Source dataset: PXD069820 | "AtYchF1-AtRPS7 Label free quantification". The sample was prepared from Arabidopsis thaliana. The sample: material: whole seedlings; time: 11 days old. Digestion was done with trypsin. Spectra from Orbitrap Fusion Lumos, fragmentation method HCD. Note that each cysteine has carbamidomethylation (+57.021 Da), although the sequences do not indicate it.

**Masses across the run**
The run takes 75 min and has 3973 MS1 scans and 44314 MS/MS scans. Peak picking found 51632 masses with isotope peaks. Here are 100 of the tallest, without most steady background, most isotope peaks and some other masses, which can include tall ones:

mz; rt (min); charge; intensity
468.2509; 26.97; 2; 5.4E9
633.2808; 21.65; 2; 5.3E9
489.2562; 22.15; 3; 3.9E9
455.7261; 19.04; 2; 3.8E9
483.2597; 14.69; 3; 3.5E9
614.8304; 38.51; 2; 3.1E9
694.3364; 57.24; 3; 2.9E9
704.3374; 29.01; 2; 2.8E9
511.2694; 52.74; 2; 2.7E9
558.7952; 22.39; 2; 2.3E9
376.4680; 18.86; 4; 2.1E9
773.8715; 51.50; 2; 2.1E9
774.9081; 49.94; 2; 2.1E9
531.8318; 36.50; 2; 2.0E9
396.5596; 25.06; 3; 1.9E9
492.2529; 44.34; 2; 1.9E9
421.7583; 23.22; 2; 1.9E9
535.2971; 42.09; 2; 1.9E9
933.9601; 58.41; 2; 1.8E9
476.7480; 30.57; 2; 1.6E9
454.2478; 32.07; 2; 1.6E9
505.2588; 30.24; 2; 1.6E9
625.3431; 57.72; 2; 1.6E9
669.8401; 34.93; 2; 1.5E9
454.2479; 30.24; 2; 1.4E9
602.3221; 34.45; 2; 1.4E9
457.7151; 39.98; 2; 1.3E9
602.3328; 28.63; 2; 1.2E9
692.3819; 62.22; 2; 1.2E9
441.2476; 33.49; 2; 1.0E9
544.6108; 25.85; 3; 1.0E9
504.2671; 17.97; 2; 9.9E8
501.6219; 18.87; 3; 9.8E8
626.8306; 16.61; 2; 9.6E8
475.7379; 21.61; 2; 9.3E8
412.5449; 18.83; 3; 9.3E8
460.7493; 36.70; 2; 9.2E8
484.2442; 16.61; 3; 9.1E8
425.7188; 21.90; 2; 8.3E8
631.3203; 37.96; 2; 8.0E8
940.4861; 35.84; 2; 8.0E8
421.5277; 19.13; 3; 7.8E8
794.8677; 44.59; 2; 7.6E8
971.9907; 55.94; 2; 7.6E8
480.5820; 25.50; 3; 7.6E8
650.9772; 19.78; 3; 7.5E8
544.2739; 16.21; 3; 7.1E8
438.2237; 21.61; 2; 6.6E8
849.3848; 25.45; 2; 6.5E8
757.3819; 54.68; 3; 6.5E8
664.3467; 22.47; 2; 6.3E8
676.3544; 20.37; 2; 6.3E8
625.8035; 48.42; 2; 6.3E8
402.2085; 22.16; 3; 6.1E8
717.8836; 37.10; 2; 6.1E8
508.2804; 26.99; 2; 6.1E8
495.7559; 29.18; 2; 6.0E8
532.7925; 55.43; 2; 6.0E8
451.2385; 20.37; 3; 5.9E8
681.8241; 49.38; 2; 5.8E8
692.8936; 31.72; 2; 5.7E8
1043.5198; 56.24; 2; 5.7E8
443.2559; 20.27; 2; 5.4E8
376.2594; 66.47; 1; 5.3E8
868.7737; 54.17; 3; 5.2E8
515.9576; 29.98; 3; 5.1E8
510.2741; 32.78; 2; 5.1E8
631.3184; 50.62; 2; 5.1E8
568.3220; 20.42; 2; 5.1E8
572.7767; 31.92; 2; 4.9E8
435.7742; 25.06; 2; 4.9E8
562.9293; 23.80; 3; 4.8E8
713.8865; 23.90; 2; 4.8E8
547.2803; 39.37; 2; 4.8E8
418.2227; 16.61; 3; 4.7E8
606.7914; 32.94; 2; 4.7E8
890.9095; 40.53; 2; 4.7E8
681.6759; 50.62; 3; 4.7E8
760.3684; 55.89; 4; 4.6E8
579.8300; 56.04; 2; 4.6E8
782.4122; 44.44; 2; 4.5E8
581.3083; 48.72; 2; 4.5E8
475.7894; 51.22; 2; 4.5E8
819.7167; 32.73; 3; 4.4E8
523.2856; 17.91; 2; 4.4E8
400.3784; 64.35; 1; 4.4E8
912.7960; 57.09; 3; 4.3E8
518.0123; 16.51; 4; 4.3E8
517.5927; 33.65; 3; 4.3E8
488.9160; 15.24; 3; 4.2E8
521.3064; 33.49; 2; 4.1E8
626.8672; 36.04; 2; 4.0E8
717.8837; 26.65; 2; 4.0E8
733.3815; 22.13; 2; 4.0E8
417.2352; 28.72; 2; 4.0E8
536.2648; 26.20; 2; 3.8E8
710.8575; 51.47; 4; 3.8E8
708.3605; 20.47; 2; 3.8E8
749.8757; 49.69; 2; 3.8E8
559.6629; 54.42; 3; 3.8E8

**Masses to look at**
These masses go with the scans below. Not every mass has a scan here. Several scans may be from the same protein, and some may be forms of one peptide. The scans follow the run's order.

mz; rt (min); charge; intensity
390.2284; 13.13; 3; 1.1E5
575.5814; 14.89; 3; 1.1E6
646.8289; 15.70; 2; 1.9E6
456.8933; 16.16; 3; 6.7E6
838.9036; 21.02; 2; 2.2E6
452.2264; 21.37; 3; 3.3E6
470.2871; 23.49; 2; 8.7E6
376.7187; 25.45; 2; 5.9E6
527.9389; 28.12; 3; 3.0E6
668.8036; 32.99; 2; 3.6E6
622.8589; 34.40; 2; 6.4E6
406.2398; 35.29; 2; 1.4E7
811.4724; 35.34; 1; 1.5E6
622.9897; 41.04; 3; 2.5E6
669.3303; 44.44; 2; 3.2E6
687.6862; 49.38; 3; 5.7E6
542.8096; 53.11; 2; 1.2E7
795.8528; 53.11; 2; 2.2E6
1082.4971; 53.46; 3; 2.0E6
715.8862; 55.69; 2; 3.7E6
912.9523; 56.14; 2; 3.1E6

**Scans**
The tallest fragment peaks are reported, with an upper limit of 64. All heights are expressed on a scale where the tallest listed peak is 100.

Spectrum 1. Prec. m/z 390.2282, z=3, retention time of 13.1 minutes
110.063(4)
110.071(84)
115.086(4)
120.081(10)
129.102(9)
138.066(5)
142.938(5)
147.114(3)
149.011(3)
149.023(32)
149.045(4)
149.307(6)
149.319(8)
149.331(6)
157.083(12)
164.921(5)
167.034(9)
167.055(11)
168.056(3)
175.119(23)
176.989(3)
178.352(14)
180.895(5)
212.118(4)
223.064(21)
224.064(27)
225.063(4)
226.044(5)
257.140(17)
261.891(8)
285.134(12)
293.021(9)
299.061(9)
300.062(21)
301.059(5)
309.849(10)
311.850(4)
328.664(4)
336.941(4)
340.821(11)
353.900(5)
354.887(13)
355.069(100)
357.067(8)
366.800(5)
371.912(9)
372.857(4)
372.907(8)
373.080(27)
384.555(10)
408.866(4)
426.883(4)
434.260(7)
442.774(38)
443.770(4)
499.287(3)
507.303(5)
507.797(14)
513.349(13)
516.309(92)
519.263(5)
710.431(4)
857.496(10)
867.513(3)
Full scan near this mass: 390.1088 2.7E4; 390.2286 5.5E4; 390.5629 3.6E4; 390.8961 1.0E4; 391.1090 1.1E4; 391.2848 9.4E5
Candidates: {"HFSQRPIKR": 0.60}
Source protein: Large ribosomal subunit protein eL42z/eL42y (RPL36AA, O23290), if the peptide is right
What each peak is:
- y8^2, 516.31
- immonium H, 110.07
- y7^2, 442.77
- y1, 175.12
- a2, 257.14
- y8-NH3^2, 507.80
- y4, 513.35
- b2, 285.13
- precursor-NH3^3, 384.56
- immonium F, 120.08
- y7-NH3^2, 434.26
- y8-H2O^2, 507.30
- b5^2, 328.66
- y7-NH3, 867.51

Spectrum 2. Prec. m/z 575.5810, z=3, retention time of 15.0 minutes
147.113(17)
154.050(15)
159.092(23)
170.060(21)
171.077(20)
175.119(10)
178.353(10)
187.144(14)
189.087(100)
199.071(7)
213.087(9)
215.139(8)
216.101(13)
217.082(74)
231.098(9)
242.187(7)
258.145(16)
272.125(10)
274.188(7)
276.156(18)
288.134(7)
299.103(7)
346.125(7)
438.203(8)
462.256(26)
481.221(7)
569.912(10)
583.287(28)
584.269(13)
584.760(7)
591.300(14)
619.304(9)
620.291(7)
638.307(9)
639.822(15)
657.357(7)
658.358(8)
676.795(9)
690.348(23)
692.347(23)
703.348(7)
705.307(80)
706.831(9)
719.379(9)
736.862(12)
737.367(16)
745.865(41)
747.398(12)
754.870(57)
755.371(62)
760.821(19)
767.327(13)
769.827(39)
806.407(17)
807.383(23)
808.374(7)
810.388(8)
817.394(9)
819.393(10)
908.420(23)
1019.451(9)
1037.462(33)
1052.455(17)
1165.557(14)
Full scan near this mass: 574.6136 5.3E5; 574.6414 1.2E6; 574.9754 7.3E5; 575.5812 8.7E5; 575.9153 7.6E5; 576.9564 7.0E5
Candidates: {"WEGGQYEGDENERR": 0.90}
Source protein: Bifunctional 3-dehydroquinate dehydratase/shikimate dehydrogenase, chloroplastic (EMB3004, Q9SQT8)
What each peak is:
- y12^2, 705.31
- y13^2, 769.83
- immonium W, 159.09
- y13-H2O^2, 760.82
- y1, 175.12
- y11^2, 676.80
- y7^2, 438.20
- y5, 703.35
- a2, 288.13
Looks chimeric with: SEETLKETDTESVEK, 3+, precursor 575.61. Ions: y1 147.11, b2 217.08, y2 276.16, b3 346.13, y4 462.26, y5 591.30, y6 692.35, b7 817.39, y8 908.42, y9 1037.46, y10 1165.56

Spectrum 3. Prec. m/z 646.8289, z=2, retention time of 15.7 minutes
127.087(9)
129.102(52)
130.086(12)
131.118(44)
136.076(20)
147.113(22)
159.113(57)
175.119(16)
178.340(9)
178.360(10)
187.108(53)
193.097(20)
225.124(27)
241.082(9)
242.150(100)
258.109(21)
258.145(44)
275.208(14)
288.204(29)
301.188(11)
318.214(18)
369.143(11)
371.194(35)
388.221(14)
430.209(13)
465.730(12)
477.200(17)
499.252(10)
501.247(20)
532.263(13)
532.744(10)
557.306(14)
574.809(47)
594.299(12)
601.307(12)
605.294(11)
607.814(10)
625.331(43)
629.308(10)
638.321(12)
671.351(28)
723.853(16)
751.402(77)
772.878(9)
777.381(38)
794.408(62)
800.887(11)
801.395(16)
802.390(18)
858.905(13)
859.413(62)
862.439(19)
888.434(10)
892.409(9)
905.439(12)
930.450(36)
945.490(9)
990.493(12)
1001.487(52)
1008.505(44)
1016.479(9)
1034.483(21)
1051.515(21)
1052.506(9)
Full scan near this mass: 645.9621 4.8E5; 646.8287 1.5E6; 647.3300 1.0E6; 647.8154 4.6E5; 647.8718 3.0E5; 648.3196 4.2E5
Candidates: {"LQEQPTYDK[+43.0058]K": 0.90}
Source protein: Translationally-controlled tumor protein 1 (TCTP1, P31265)
What each peak is:
- b2, 242.15
- y6, 794.41
- y1-H2O, 129.10
- y6-NH3, 777.38
- b3, 371.19
- b2-NH3, 225.12
- y1, 147.11
- y8, 1051.52
- y8-NH3, 1034.48
- immonium Y, 136.08
- y2, 318.21
- int. PTYD, 477.20
- precursor-NH3^2, 638.32
- y7-NH3, 905.44
- y1-NH3, 130.09
- y2-NH3, 301.19
- b4, 499.25

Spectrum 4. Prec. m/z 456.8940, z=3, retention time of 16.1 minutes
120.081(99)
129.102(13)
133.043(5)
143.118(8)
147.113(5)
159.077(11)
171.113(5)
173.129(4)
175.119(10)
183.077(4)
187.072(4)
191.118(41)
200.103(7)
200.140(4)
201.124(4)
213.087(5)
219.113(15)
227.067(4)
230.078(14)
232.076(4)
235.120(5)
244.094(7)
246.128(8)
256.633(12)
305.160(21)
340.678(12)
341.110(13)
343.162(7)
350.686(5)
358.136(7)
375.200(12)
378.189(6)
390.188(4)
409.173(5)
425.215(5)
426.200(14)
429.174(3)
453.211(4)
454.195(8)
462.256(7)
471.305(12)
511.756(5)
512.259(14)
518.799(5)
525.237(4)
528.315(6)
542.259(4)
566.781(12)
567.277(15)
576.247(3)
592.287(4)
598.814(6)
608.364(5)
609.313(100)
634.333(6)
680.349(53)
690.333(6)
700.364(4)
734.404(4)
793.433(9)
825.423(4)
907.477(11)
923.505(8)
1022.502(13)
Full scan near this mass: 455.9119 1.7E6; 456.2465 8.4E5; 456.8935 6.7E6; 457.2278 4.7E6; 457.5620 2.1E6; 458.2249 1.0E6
Candidates: {"FAQDNIAPHAER": 0.99}
Source protein: Isovaleryl-CoA dehydrogenase, mitochondrial (IVD, Q9SWG0)
What each peak is:
- y5, 609.31
- immonium F, 120.08
- y6, 680.35
- a2, 191.12
- y5^2, 305.16
- y10-NH3^2, 567.28
- b2, 219.11
- int. DN, 230.08
- y4, 512.26
- y9, 1022.50
- y6^2, 340.68
- y10-H2O^2, 566.78
- y3, 375.20
- y4^2, 256.63
- y8, 907.48
- y1, 175.12
- y7, 793.43
- int. AQ, 200.10
- int. DNI, 343.16
- int. QDN, 358.14
- int. QD, 244.09
- y9^2, 511.76
- int. PH, 235.12
- y5-NH3, 592.29
- int. AQDN, 429.17
- b5, 576.25

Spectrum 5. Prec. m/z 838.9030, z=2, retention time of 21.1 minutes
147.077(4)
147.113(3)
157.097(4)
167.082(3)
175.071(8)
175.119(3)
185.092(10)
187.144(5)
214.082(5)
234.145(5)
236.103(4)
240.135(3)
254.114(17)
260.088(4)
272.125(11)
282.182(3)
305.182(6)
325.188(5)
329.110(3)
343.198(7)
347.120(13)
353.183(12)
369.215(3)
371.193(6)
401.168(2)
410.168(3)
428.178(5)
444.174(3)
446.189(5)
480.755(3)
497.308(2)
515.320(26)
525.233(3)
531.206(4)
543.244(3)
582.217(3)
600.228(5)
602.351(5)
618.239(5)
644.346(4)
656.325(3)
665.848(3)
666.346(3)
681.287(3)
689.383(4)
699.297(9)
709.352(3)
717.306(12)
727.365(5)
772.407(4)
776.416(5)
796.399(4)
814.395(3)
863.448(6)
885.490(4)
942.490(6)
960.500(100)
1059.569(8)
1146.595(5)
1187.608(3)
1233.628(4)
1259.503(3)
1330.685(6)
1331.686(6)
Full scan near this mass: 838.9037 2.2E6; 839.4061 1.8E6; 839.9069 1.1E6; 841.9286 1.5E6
Candidates: {"SSGDPSSVPSSSSPLASK": 0.99}
Source protein: Bifunctional 3-dehydroquinate dehydratase/shikimate dehydrogenase, chloroplastic (EMB3004, Q9SQT8)
What each peak is:
- y10, 960.50
- y5, 515.32
- int. PSS-H2O, 254.11
- b4, 347.12
- b8, 717.31
- int. PSS, 272.13
- int. PS, 185.09
- b8-H2O, 699.30
- b2, 175.07
- y11, 1059.57
- y10-H2O, 942.49
- y14 M+1, 1331.69
- y14, 1330.69
- y3, 305.18
- int. PSSV, 371.19
- y9, 863.45
- b3-H2O, 214.08
- y12, 1146.60
- b7, 618.24
- y8, 776.42
- int. PSSSS, 446.19
- y2, 234.15
- y6, 602.35
- b7-H2O, 600.23
- int. SGD, 260.09
- y13, 1233.63
- int. PS-CO, 157.10
- b6, 531.21
- a2, 147.08
- y7, 689.38
- y1, 147.11
- b5, 444.17
- b4-H2O, 329.11
- y10^2, 480.76
- int. SPLA, 369.22
- y14^2 M+1, 666.35
- int. PSSSSP, 543.24
- int. PS-H2O, 167.08
- y14^2, 665.85
- int. PLA, 282.18
- y5-H2O, 497.31

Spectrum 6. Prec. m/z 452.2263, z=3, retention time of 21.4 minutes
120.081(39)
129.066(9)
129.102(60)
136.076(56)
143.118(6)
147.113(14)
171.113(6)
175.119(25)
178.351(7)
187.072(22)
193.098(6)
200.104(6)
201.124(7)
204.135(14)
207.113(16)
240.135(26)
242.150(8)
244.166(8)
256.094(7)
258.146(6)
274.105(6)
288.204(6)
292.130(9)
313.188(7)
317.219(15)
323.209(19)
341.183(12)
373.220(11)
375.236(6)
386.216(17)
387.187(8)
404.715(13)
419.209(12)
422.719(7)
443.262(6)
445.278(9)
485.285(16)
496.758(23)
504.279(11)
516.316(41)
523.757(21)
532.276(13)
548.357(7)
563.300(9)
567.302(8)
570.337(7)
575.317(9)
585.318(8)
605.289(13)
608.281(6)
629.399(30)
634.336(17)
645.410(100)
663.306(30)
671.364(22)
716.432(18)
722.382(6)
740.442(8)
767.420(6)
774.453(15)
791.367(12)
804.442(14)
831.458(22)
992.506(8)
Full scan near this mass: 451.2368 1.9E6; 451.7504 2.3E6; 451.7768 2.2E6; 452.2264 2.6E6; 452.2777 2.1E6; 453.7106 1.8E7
Candidates: {"AGYAPSHWVGPGR": 0.99}
Source protein: At2g15220/F15A23.4 (At2g15220, Q9SKL6)
What each peak is:
- immonium Y, 136.08
- y1, 175.12
- y9^2, 496.76
- y6, 671.36
- y4, 386.22
- y5, 485.29
- y10^2, 532.28
- y7^2, 404.72
- y11-NH3^2, 605.29
- b3, 292.13
- b2, 129.07
- y9, 992.51

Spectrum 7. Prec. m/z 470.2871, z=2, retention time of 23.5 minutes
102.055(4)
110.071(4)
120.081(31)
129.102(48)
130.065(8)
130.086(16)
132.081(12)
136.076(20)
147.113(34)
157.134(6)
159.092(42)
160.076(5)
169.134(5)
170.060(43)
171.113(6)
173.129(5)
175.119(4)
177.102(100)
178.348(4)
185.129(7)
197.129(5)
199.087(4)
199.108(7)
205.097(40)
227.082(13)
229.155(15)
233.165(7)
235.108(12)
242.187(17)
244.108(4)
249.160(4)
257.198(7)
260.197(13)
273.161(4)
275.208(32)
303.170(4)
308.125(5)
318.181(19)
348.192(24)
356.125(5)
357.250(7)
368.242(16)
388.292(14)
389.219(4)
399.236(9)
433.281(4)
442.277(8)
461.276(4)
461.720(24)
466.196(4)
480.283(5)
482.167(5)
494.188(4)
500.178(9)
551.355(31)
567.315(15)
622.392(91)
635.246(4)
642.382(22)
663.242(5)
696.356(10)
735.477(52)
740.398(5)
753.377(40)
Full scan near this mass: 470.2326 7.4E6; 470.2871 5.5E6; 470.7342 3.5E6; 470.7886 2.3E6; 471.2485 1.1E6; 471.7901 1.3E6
Candidates: {"GFIAYIKK": 0.99}
Source protein: Translationally-controlled tumor protein 1 (TCTP1, P31265)
What each peak is:
- a2, 177.10
- y5, 622.39
- y6, 735.48
- y1-H2O, 129.10
- b2, 205.10
- y1, 147.11
- y2, 275.21
- immonium F, 120.08
- y4, 551.36
- int. IAY, 348.19
- immonium Y, 136.08
- b3, 318.18
- int. IK, 242.19
- y6^2, 368.24
- y1-NH3, 130.09
- y3, 388.29
- int. AY, 235.11
- int. IA, 185.13
- y2-H2O, 257.20
- int. IA-CO, 157.13
- int. IAYI, 461.28
- b4, 389.22
Looks chimeric with: WGESGYIK, 2+, precursor 470.23. Ions: b2 244.11, y2 260.20, y4 480.28, y5 567.32, y6 696.36, y7 753.38

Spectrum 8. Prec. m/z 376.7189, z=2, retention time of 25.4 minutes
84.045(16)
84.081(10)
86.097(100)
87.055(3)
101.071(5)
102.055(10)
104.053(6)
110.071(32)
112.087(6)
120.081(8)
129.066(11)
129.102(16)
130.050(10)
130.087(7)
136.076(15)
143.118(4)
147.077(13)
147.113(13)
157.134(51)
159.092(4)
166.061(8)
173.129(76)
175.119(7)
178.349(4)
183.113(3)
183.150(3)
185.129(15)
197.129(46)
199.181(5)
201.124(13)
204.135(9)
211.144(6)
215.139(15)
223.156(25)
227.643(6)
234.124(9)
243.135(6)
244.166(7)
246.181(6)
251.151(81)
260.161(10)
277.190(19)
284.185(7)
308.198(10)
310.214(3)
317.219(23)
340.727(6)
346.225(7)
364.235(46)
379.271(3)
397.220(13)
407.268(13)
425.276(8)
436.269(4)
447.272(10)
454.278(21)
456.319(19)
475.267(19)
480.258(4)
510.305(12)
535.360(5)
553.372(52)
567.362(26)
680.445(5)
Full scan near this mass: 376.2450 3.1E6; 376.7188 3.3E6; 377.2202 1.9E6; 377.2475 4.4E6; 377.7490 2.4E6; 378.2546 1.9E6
Candidates: unidentified

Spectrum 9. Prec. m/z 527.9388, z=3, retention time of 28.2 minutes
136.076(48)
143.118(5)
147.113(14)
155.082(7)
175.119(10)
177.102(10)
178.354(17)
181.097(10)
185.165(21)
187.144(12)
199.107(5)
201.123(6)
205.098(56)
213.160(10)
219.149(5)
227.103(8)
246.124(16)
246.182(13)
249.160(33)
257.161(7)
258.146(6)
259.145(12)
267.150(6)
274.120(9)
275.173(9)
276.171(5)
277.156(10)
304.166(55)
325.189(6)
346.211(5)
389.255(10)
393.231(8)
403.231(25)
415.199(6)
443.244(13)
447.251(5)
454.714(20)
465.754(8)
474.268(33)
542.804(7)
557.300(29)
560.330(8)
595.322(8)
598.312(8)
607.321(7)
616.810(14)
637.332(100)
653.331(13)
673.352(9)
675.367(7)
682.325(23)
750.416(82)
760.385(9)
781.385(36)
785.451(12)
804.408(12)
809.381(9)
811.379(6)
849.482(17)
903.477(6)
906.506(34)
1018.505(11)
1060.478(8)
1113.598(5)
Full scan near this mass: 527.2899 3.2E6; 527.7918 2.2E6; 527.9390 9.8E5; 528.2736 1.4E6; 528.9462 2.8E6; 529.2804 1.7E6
Candidates: {"YLSSLDVEDAKDVK": 0.99}
Source protein: NAP1-related protein 2 (NRP2, Q8LC68)
What each peak is:
- immonium Y, 136.08
- a2, 249.16
- y1, 147.11
- y12^2, 653.33
- y2, 246.18
- b2-H2O, 259.15
- y7, 804.41
- y9, 1018.51
- b2, 277.16
- b7-H2O, 760.39
- y6, 675.37
- y8, 903.48
Looks chimeric with: FGVIYAGAQK, 2+, precursor 527.29. Ions: b2 205.10, y2 275.17, b3 304.17, y3 346.21, y4 403.23, y5 474.27, y6 637.33, y7 750.42, y8 849.48, y9 906.51

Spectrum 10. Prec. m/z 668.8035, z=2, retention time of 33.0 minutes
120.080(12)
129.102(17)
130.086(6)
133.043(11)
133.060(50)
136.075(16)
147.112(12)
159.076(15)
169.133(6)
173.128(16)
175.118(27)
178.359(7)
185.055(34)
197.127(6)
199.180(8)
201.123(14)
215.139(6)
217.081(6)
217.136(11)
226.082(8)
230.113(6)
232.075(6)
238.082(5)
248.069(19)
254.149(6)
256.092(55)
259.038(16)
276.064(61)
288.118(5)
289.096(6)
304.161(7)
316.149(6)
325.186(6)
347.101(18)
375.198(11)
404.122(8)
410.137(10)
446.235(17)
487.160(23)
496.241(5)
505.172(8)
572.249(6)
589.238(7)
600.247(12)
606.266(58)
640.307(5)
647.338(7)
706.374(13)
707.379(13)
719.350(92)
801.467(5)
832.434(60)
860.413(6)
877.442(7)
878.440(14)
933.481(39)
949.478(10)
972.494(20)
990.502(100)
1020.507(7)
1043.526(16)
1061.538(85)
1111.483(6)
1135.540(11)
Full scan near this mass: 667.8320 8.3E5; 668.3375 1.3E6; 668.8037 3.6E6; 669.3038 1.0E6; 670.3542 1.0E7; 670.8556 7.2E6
Candidates: {"DCAGTILCAAER": 0.99}
Source protein: Isovaleryl-CoA dehydrogenase, mitochondrial (IVD, Q9SWG0)
What each peak is:
- y9, 990.50
- y6, 719.35
- y10, 1061.54
- b2, 276.06
- y7, 832.43
- y5, 606.27
- y8, 933.48
- y1, 175.12
- b5-H2O, 487.16
- y9-H2O, 972.49
- a2, 248.07
- b3, 347.10
- y4, 446.24
- y10-H2O, 1043.53
- int. GT, 159.08
- b6-H2O, 600.25
- y3, 375.20
- immonium C(cam), 133.04
- b5, 505.17
- b4, 404.12
- y2, 304.16
- y5-NH3, 589.24
- int. CAG, 289.10
- int. CA, 232.08
- int. TI-H2O, 197.13
- int. AGT, 230.11
- int. TI, 215.14
Looks chimeric with: VTDAAGNPLDFSK, 2+, precursor 667.83. Ions: y1 147.11, b2 201.12, b3 316.15, y4 496.24, y6 706.37, y8 877.44

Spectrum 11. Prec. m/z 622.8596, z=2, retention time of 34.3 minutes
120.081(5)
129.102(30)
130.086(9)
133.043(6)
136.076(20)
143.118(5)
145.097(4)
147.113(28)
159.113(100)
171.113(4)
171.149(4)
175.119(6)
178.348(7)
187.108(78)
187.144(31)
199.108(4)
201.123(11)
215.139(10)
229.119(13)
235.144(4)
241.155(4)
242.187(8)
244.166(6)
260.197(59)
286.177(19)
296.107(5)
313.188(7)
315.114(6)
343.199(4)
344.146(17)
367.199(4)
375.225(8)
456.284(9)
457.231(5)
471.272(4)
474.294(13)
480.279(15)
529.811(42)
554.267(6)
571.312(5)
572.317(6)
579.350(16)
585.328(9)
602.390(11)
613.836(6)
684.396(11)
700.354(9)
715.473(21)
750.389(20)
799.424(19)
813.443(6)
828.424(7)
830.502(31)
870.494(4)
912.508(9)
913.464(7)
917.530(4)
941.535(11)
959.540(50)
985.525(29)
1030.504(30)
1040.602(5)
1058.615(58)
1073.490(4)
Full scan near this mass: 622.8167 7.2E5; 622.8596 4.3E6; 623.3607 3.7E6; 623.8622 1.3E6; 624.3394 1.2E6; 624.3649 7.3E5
Candidates: {"SVVEDLKVDLK": 0.99}
Source protein: Small ribosomal subunit protein RACK1y (RACK1B, Q9C4Z6) (or a close relative)
What each peak is:
- a2, 159.11
- b2, 187.11
- y2, 260.20
- y9, 1058.62
- y8, 959.54
- y9^2, 529.81
- y7, 830.50
- y1-H2O, 129.10
- b9, 985.53
- y1, 147.11
- y6, 715.47
- b3, 286.18
- int. VED, 344.15
- y10^2, 579.35
- y8^2, 480.28
- y4, 474.29
- int. VE, 229.12
- y5, 602.39
- int. VE-CO, 201.12
- y8-H2O, 941.54
- y1-NH3, 130.09
- y4-H2O, 456.28
- y2-H2O, 242.19
- y3, 375.23
- int. VEDL, 457.23
- y9-H2O, 1040.60
- int. KVD, 343.20
- y8-H2O^2, 471.27
- b8, 870.49

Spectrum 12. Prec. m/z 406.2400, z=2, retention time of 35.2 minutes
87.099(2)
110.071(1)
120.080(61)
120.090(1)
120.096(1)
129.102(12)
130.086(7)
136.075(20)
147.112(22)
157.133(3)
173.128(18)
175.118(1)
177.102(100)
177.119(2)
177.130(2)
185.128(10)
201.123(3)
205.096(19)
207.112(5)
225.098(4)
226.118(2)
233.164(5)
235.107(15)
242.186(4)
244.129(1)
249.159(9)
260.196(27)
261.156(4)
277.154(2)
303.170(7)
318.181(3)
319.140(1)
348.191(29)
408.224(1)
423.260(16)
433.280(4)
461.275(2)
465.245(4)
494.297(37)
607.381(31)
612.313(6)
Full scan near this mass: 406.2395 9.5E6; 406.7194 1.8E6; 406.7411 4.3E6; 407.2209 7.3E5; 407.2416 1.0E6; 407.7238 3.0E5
Compared with scan 7, the neutral mass is about 128.09 Da lighter. The peaks in common include scan 7's b2, b3 and y1. Shifted by that mass: scan 7's y3 to 260.20 (y2 here), y4 to 423.26 (y3 here), y5 to 494.30 (y4 here), y6 to 607.38 (y5 here).
Candidates: {"GFIAYIK": 0.99}
Source protein: Translationally-controlled tumor protein 1 (TCTP1, P31265)
What each peak is:
- a2, 177.10
- immonium F, 120.08
- y4, 494.30
- y5, 607.38
- int. IAY, 348.19
- y2, 260.20
- y1, 147.11
- immonium Y, 136.08
- b2, 205.10
- y3, 423.26
- int. AY, 235.11
- y1-H2O, 129.10
- int. IA, 185.13
- int. YI-CO, 249.16
- y1-NH3, 130.09
- int. AY-CO, 207.11
- y2-H2O, 242.19
- int. IA-CO, 157.13
- b3, 318.18
- int. YI, 277.15
- int. IAYI, 461.28

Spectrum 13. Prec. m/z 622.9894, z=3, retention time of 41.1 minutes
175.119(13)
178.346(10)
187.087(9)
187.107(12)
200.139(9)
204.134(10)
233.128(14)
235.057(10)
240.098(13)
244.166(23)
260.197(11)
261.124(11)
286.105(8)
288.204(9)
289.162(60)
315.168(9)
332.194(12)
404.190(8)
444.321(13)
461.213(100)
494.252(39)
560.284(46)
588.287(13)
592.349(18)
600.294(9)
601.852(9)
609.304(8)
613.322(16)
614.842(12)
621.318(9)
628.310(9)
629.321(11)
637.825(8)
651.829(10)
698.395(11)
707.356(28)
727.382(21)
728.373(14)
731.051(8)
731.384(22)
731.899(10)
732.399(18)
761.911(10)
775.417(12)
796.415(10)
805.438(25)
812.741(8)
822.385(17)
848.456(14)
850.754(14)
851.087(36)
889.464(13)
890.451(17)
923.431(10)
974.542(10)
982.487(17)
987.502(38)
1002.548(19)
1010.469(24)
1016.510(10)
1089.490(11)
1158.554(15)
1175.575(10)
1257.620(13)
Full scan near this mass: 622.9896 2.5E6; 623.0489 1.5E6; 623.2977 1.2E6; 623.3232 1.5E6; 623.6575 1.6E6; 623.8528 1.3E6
Candidates: {"EQFGRPVGEFQFIQGK": 0.90}
Source protein: Isovaleryl-CoA dehydrogenase, mitochondrial (IVD, Q9SWG0)
What each peak is:
- y14^2, 805.44
- y5, 592.35
- b9-H2O, 982.49
- b11-H2O, 1257.62
- b2-H2O, 240.10
- y3, 332.19
- y2-NH3, 187.11
- y2, 204.13
- b7-H2O, 796.42
- y13^2, 731.90
- b5-H2O, 600.29
- y3-NH3, 315.17

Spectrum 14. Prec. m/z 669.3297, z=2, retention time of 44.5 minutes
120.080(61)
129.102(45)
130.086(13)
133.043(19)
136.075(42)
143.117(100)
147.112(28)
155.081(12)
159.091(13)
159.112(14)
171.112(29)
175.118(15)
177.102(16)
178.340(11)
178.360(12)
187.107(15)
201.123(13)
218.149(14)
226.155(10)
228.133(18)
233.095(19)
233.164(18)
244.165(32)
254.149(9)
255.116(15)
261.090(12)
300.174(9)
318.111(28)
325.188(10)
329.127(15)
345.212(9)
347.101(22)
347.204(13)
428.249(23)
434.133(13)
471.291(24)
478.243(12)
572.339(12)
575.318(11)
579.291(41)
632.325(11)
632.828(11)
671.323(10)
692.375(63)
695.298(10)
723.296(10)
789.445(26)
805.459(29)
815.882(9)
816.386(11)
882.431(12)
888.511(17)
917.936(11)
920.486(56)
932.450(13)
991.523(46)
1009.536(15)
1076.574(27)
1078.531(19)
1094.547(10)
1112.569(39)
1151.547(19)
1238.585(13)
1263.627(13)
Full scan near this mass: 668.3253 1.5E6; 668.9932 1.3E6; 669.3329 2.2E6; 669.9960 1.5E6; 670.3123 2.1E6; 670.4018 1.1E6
Candidates: {"VSCADILTMATR": 0.99}
Source protein: Peroxidase 50 (PER50, Q43731) (or a close relative)
What each peak is:
- y6, 692.38
- y8, 920.49
- y9, 991.52
- y5, 579.29
- y7, 805.46
- int. CAD, 347.10
- immonium C(cam), 133.04
- y10, 1151.55
- b2, 187.11
- y1, 175.12
- b3-H2O, 329.13
- a2, 159.11
- y11, 1238.59
- y3, 347.20
- int. SCAD, 434.13
- y4, 478.24

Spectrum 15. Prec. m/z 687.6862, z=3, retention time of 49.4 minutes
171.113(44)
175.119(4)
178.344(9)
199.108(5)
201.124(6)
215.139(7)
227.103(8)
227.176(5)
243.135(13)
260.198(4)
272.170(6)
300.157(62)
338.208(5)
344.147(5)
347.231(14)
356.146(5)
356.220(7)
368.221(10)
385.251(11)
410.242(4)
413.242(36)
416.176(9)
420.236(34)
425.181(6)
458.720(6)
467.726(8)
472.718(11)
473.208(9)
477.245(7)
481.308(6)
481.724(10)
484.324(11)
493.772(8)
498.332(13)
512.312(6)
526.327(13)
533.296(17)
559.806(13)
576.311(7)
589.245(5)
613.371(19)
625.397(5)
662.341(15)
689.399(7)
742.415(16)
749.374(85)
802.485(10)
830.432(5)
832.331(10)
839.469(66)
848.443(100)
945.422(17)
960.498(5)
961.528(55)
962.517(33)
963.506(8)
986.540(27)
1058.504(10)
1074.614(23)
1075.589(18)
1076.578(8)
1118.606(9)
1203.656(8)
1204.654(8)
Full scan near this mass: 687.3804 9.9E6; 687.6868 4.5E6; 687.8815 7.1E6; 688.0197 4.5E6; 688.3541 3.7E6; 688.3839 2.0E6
Candidates: {"QDQPHENLIFPEEVLPR": 0.99}
Source protein: Photosystem II D2 protein (psbD, P56761)
What each peak is:
- y7, 839.47
- y7^2, 420.24
- y8, 986.54
- y5, 613.37
- b8-NH3, 945.42
- y6, 742.42
- b8-H2O^2, 472.72
- y4, 484.32
- b9-NH3, 1058.50
- b8^2, 481.72
- b7-NH3, 832.33
- b7-H2O^2, 416.18
- b8-NH3^2, 473.21
- y8^2, 493.77
- y2, 272.17
- b7^2, 425.18
- b5-NH3, 589.25
- int. PEE, 356.15
- y1, 175.12

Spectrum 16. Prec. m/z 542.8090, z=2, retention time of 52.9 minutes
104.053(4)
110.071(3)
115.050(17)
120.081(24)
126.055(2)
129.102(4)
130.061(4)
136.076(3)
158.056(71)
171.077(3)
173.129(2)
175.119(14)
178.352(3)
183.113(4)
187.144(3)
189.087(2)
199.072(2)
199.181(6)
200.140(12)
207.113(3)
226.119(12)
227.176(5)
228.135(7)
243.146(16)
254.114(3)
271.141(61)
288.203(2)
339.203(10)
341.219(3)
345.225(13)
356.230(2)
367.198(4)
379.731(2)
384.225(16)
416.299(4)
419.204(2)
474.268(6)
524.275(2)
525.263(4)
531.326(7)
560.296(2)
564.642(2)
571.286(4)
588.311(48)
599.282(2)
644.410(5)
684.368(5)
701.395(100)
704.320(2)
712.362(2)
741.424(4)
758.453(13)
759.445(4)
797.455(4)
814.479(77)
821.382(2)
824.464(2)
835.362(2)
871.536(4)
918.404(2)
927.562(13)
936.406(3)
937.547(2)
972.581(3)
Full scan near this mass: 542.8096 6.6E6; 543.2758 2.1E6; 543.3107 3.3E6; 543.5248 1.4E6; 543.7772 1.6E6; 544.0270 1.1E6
Candidates: {"[+43.0058]-NILLNEGIR": 0.85}
Source protein: Photosystem II D2 protein (psbD, P56761)
What each peak is:
- y6, 701.40
- y7, 814.48
- b1, 158.06
- b2, 271.14
- y5, 588.31
- a2, 243.15
- b3, 384.23
- y1, 175.12
- y8, 927.56
- y3, 345.23
- int. LN-CO, 200.14
- int. LN, 228.14
- y4, 474.27
- int. IL-CO, 199.18
- y6-NH3, 684.37
- int. IL, 227.18
- b3-NH3, 367.20
- y7-NH3, 797.46
- a1, 130.06
- y5-NH3, 571.29
- b2-NH3, 254.11
- int. LLN, 341.22
- a3, 356.23
- y2, 288.20

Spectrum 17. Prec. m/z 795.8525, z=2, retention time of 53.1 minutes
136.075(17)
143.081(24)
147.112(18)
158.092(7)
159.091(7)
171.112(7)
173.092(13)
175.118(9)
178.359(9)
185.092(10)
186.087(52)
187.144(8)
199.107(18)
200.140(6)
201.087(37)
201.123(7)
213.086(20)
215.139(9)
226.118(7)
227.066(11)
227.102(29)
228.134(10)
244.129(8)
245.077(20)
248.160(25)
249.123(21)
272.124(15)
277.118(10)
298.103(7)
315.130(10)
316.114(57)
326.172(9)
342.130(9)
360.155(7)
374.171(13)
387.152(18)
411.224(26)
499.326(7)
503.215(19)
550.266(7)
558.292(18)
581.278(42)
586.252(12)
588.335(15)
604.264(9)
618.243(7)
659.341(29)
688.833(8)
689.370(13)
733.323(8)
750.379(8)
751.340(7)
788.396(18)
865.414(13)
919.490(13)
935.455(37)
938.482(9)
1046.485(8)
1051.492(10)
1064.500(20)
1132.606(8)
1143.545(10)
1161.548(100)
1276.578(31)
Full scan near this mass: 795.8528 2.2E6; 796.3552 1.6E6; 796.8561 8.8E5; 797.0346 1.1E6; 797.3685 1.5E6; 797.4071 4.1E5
Candidates: {"[+43.0058]-AAEDPEFETFYTK": 0.80}
Source protein: Photosystem II D2 protein (psbD, P56761), if the peptide is right
What each peak is:
- y9, 1161.55
- int. AED, 316.11
- b2, 186.09
- y9^2, 581.28
- int. AE, 201.09
- y7, 935.46
- y10, 1276.58
- int. PE, 227.10
- y5, 659.34
- y3, 411.22
- y2, 248.16
- int. TF, 249.12
- int. ED, 245.08
- int. DP, 213.09
- y8, 1064.50
- int. PEFE, 503.22
- y4, 558.29
- int. PE-CO, 199.11
- y1, 147.11
- y6, 788.40
- immonium Y, 136.08
- int. AE-CO, 173.09
- int. PEF, 374.17
- int. ED-H2O, 227.07
- int. EF, 277.12
- b3, 315.13
- int. DP-CO, 185.09
- y9-H2O, 1143.55
- int. PEFET, 604.26
- int. EDP, 342.13
- y8-H2O, 1046.49
- int. AED-H2O, 298.10
- a2, 158.09

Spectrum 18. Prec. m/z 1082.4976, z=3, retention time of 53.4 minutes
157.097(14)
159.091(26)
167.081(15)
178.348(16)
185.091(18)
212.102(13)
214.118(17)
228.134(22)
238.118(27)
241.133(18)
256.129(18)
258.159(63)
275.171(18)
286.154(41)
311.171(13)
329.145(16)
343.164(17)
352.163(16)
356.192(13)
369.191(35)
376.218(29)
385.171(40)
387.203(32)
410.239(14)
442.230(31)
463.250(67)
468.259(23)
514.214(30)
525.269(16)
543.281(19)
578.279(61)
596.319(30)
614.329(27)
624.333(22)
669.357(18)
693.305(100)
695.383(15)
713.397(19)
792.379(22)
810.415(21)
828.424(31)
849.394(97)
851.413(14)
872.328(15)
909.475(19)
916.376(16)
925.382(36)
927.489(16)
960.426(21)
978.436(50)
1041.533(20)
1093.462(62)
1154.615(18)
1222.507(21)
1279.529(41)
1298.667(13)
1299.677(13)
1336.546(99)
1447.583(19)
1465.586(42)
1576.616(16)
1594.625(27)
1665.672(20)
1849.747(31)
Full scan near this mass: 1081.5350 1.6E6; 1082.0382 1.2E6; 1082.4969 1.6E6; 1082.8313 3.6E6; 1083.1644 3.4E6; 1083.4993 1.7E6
Candidates: {"WVTVGAVDVNIGANPSAEEGGEDEGVDDSTQK": 0.98}
Source protein: Translationally-controlled tumor protein 1 (TCTP1, P31265)
What each peak is:
- y6, 693.31
- y13, 1336.55
- y8, 849.39
- y4, 463.25
- a2, 258.16
- y10, 1093.46
- y5, 578.28
- y9, 978.44
- y14, 1465.59
- b2, 286.15
- y12, 1279.53
- int. PSAE, 385.17
- y18^2, 925.38
- b3-H2O, 369.19
- b3, 387.20
- b8, 828.42
- int. DVNI, 442.23
- y18, 1849.75
- int. PSAEE, 514.21
- b6-H2O, 596.32
- y3, 376.22
- y15, 1594.63
- int. PSA-H2O, 238.12
- b6, 614.33
- immonium W, 159.09
- b4-H2O, 468.26
- y7, 792.38
- int. NI, 228.13
- y11, 1222.51
- y9-H2O, 960.43
- b8-H2O, 810.42
- y16, 1665.67
- b10, 1041.53
- y14-H2O, 1447.58
- b9-H2O, 909.48
- b7, 713.40
- y2, 275.17
- b11, 1154.62
- int. PSA, 256.13
- int. PS, 185.09
- int. VN, 214.12
- int. DVN, 329.15
- y18-H2O^2, 916.38
- b9, 927.49
- y15-H2O, 1576.62
- b7-H2O, 695.38
- int. PS-H2O, 167.08
- int. VG, 157.10
- int. NP, 212.10
- int. NIGA, 356.19

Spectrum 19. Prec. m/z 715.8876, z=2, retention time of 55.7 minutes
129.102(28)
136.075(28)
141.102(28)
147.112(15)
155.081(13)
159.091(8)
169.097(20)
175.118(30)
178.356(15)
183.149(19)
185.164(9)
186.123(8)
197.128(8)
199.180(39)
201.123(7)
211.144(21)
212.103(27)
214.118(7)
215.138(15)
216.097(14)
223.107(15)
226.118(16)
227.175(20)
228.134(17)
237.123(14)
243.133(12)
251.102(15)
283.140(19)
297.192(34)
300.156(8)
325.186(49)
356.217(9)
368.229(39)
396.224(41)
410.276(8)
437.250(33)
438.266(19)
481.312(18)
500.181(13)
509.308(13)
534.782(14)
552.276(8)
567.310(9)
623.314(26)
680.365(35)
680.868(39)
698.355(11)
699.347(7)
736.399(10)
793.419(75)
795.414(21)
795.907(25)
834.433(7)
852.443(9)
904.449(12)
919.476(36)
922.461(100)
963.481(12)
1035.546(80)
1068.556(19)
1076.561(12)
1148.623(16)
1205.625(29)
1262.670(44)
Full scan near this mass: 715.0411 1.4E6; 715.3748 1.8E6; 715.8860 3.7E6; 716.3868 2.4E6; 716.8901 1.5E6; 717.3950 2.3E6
Candidates: {"APGGLIEGIADYVR": 0.99}
Source protein: At2g15220/F15A23.4 (At2g15220, Q9SKL6)
What each peak is:
- y8, 922.46
- y9, 1035.55
- y7, 793.42
- int. PGGL, 325.19
- y12, 1262.67
- b5, 396.22
- a5, 368.23
- int. LI-CO, 199.18
- y13^2 M+1, 680.87
- y13^2, 680.37
- y3, 437.25
- y1, 175.12
- a2, 141.10
- immonium Y, 136.08
- int. PGG, 212.10
- y5, 623.31
- b2, 169.10
- int. LI, 227.18
- b4, 283.14
- a6, 481.31
- int. GGL, 228.13
- b3, 226.12
- y10, 1148.62
- int. IE-CO, 215.14
- b6, 509.31
- int. PG, 155.08
- int. IE, 243.13
- y8-H2O, 904.45
- y6, 736.40
- int. LIE, 356.22
- int. PGGLIE, 567.31
- int. IEG, 300.16
- y4, 552.28

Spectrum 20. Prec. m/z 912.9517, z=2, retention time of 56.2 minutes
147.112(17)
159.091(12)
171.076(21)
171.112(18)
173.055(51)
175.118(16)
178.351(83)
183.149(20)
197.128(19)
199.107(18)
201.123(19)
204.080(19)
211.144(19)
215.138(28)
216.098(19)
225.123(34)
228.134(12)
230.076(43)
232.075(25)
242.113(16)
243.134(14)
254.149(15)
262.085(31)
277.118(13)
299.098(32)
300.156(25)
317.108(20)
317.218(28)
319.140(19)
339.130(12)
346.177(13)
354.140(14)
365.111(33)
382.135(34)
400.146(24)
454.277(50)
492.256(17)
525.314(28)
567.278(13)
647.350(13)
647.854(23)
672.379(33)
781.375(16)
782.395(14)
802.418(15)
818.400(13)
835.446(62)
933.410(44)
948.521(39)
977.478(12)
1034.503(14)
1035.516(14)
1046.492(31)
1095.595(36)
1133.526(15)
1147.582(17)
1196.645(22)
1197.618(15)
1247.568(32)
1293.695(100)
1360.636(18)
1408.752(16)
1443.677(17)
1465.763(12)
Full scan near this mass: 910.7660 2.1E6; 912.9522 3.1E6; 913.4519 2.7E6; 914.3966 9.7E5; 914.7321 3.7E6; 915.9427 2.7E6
Candidates: {"[+43.0058]-EGSTNPTFLYFAHGLK": 0.90}
Source protein: Translationally-controlled tumor protein 1 (TCTP1, P31265)
What each peak is:
- y11, 1293.70
- y7, 835.45
- b1, 173.06
- y4, 454.28
- b2, 230.08
- y8, 948.52
- y9, 1095.60
- y6, 672.38
- b3-H2O, 299.10
- y3, 317.22
- y5, 525.31
- b4-H2O, 400.15
- y10, 1196.65
- b3, 317.11
- y1, 147.11
- int. PTF, 346.18
- y15-NH3^2, 818.40
- y11^2, 647.35

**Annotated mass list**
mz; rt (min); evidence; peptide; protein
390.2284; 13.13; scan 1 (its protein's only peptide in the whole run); HFSQRPIKR (uncertain); RPL36AA, if the peptide is right (rests on one peptide)
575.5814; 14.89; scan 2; WEGGQYEGDENERR; EMB3004
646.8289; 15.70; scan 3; LQEQPTYDK[+43.0058]K; TCTP1
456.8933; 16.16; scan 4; FAQDNIAPHAER; IVD
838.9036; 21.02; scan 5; SSGDPSSVPSSSSPLASK; EMB3004
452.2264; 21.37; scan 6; AGYAPSHWVGPGR; At2g15220/F15A23.4 (Q9SKL6)
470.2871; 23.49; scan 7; GFIAYIKK; TCTP1
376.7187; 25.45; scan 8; unassigned; -
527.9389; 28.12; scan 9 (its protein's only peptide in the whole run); YLSSLDVEDAKDVK; NRP2 (rests on one peptide)
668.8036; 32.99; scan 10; DCAGTILCAAER; IVD
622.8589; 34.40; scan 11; SVVEDLKVDLK; RACK1B (or a close relative)
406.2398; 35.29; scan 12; GFIAYIK; TCTP1
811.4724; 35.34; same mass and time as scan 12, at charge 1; GFIAYIK; TCTP1
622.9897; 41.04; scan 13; EQFGRPVGEFQFIQGK; IVD
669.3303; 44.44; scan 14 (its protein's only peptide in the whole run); VSCADILTMATR; PER50 (or a close relative) (rests on one peptide)
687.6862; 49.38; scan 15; QDQPHENLIFPEEVLPR; psbD
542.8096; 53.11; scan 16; [+43.0058]-NILLNEGIR; psbD
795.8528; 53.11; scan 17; [+43.0058]-AAEDPEFETFYTK (uncertain); psbD, if the peptide is right
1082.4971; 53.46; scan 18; WVTVGAVDVNIGANPSAEEGGEDEGVDDSTQK; TCTP1
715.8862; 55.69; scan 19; APGGLIEGIADYVR; At2g15220/F15A23.4 (Q9SKL6)
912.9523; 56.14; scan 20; [+43.0058]-EGSTNPTFLYFAHGLK; TCTP1

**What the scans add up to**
- Scans 2 and 5: 2 peptides of Bifunctional 3-dehydroquinate dehydratase/shikimate dehydrogenase, chloroplastic (EMB3004, Q9SQT8). These scans cover residues 158-171 and 437-454 of its 603 residues.
- Scans 3, 7, 12, 18 and 20: 5 peptides of Translationally-controlled tumor protein 1 (TCTP1, P31265). These scans cover residues 35-66, 76-93 and 149-164 of its 168 residues.
- Scans 4, 10 and 13: 3 peptides of Isovaleryl-CoA dehydrogenase, mitochondrial (IVD, Q9SWG0). These scans cover residues 45-56, 297-312 and 343-354 of its 409 residues.
- Scans 6 and 19: 2 peptides of At2g15220/F15A23.4 (At2g15220, Q9SKL6). These scans cover residues 134-147 and 150-162 of its 225 residues.
- Scans 15 and 16: 2 peptides of Photosystem II D2 protein (psbD, P56761). These scans cover residues 319-327 and 333-349 of its 353 residues. Scan 17 may belong here too.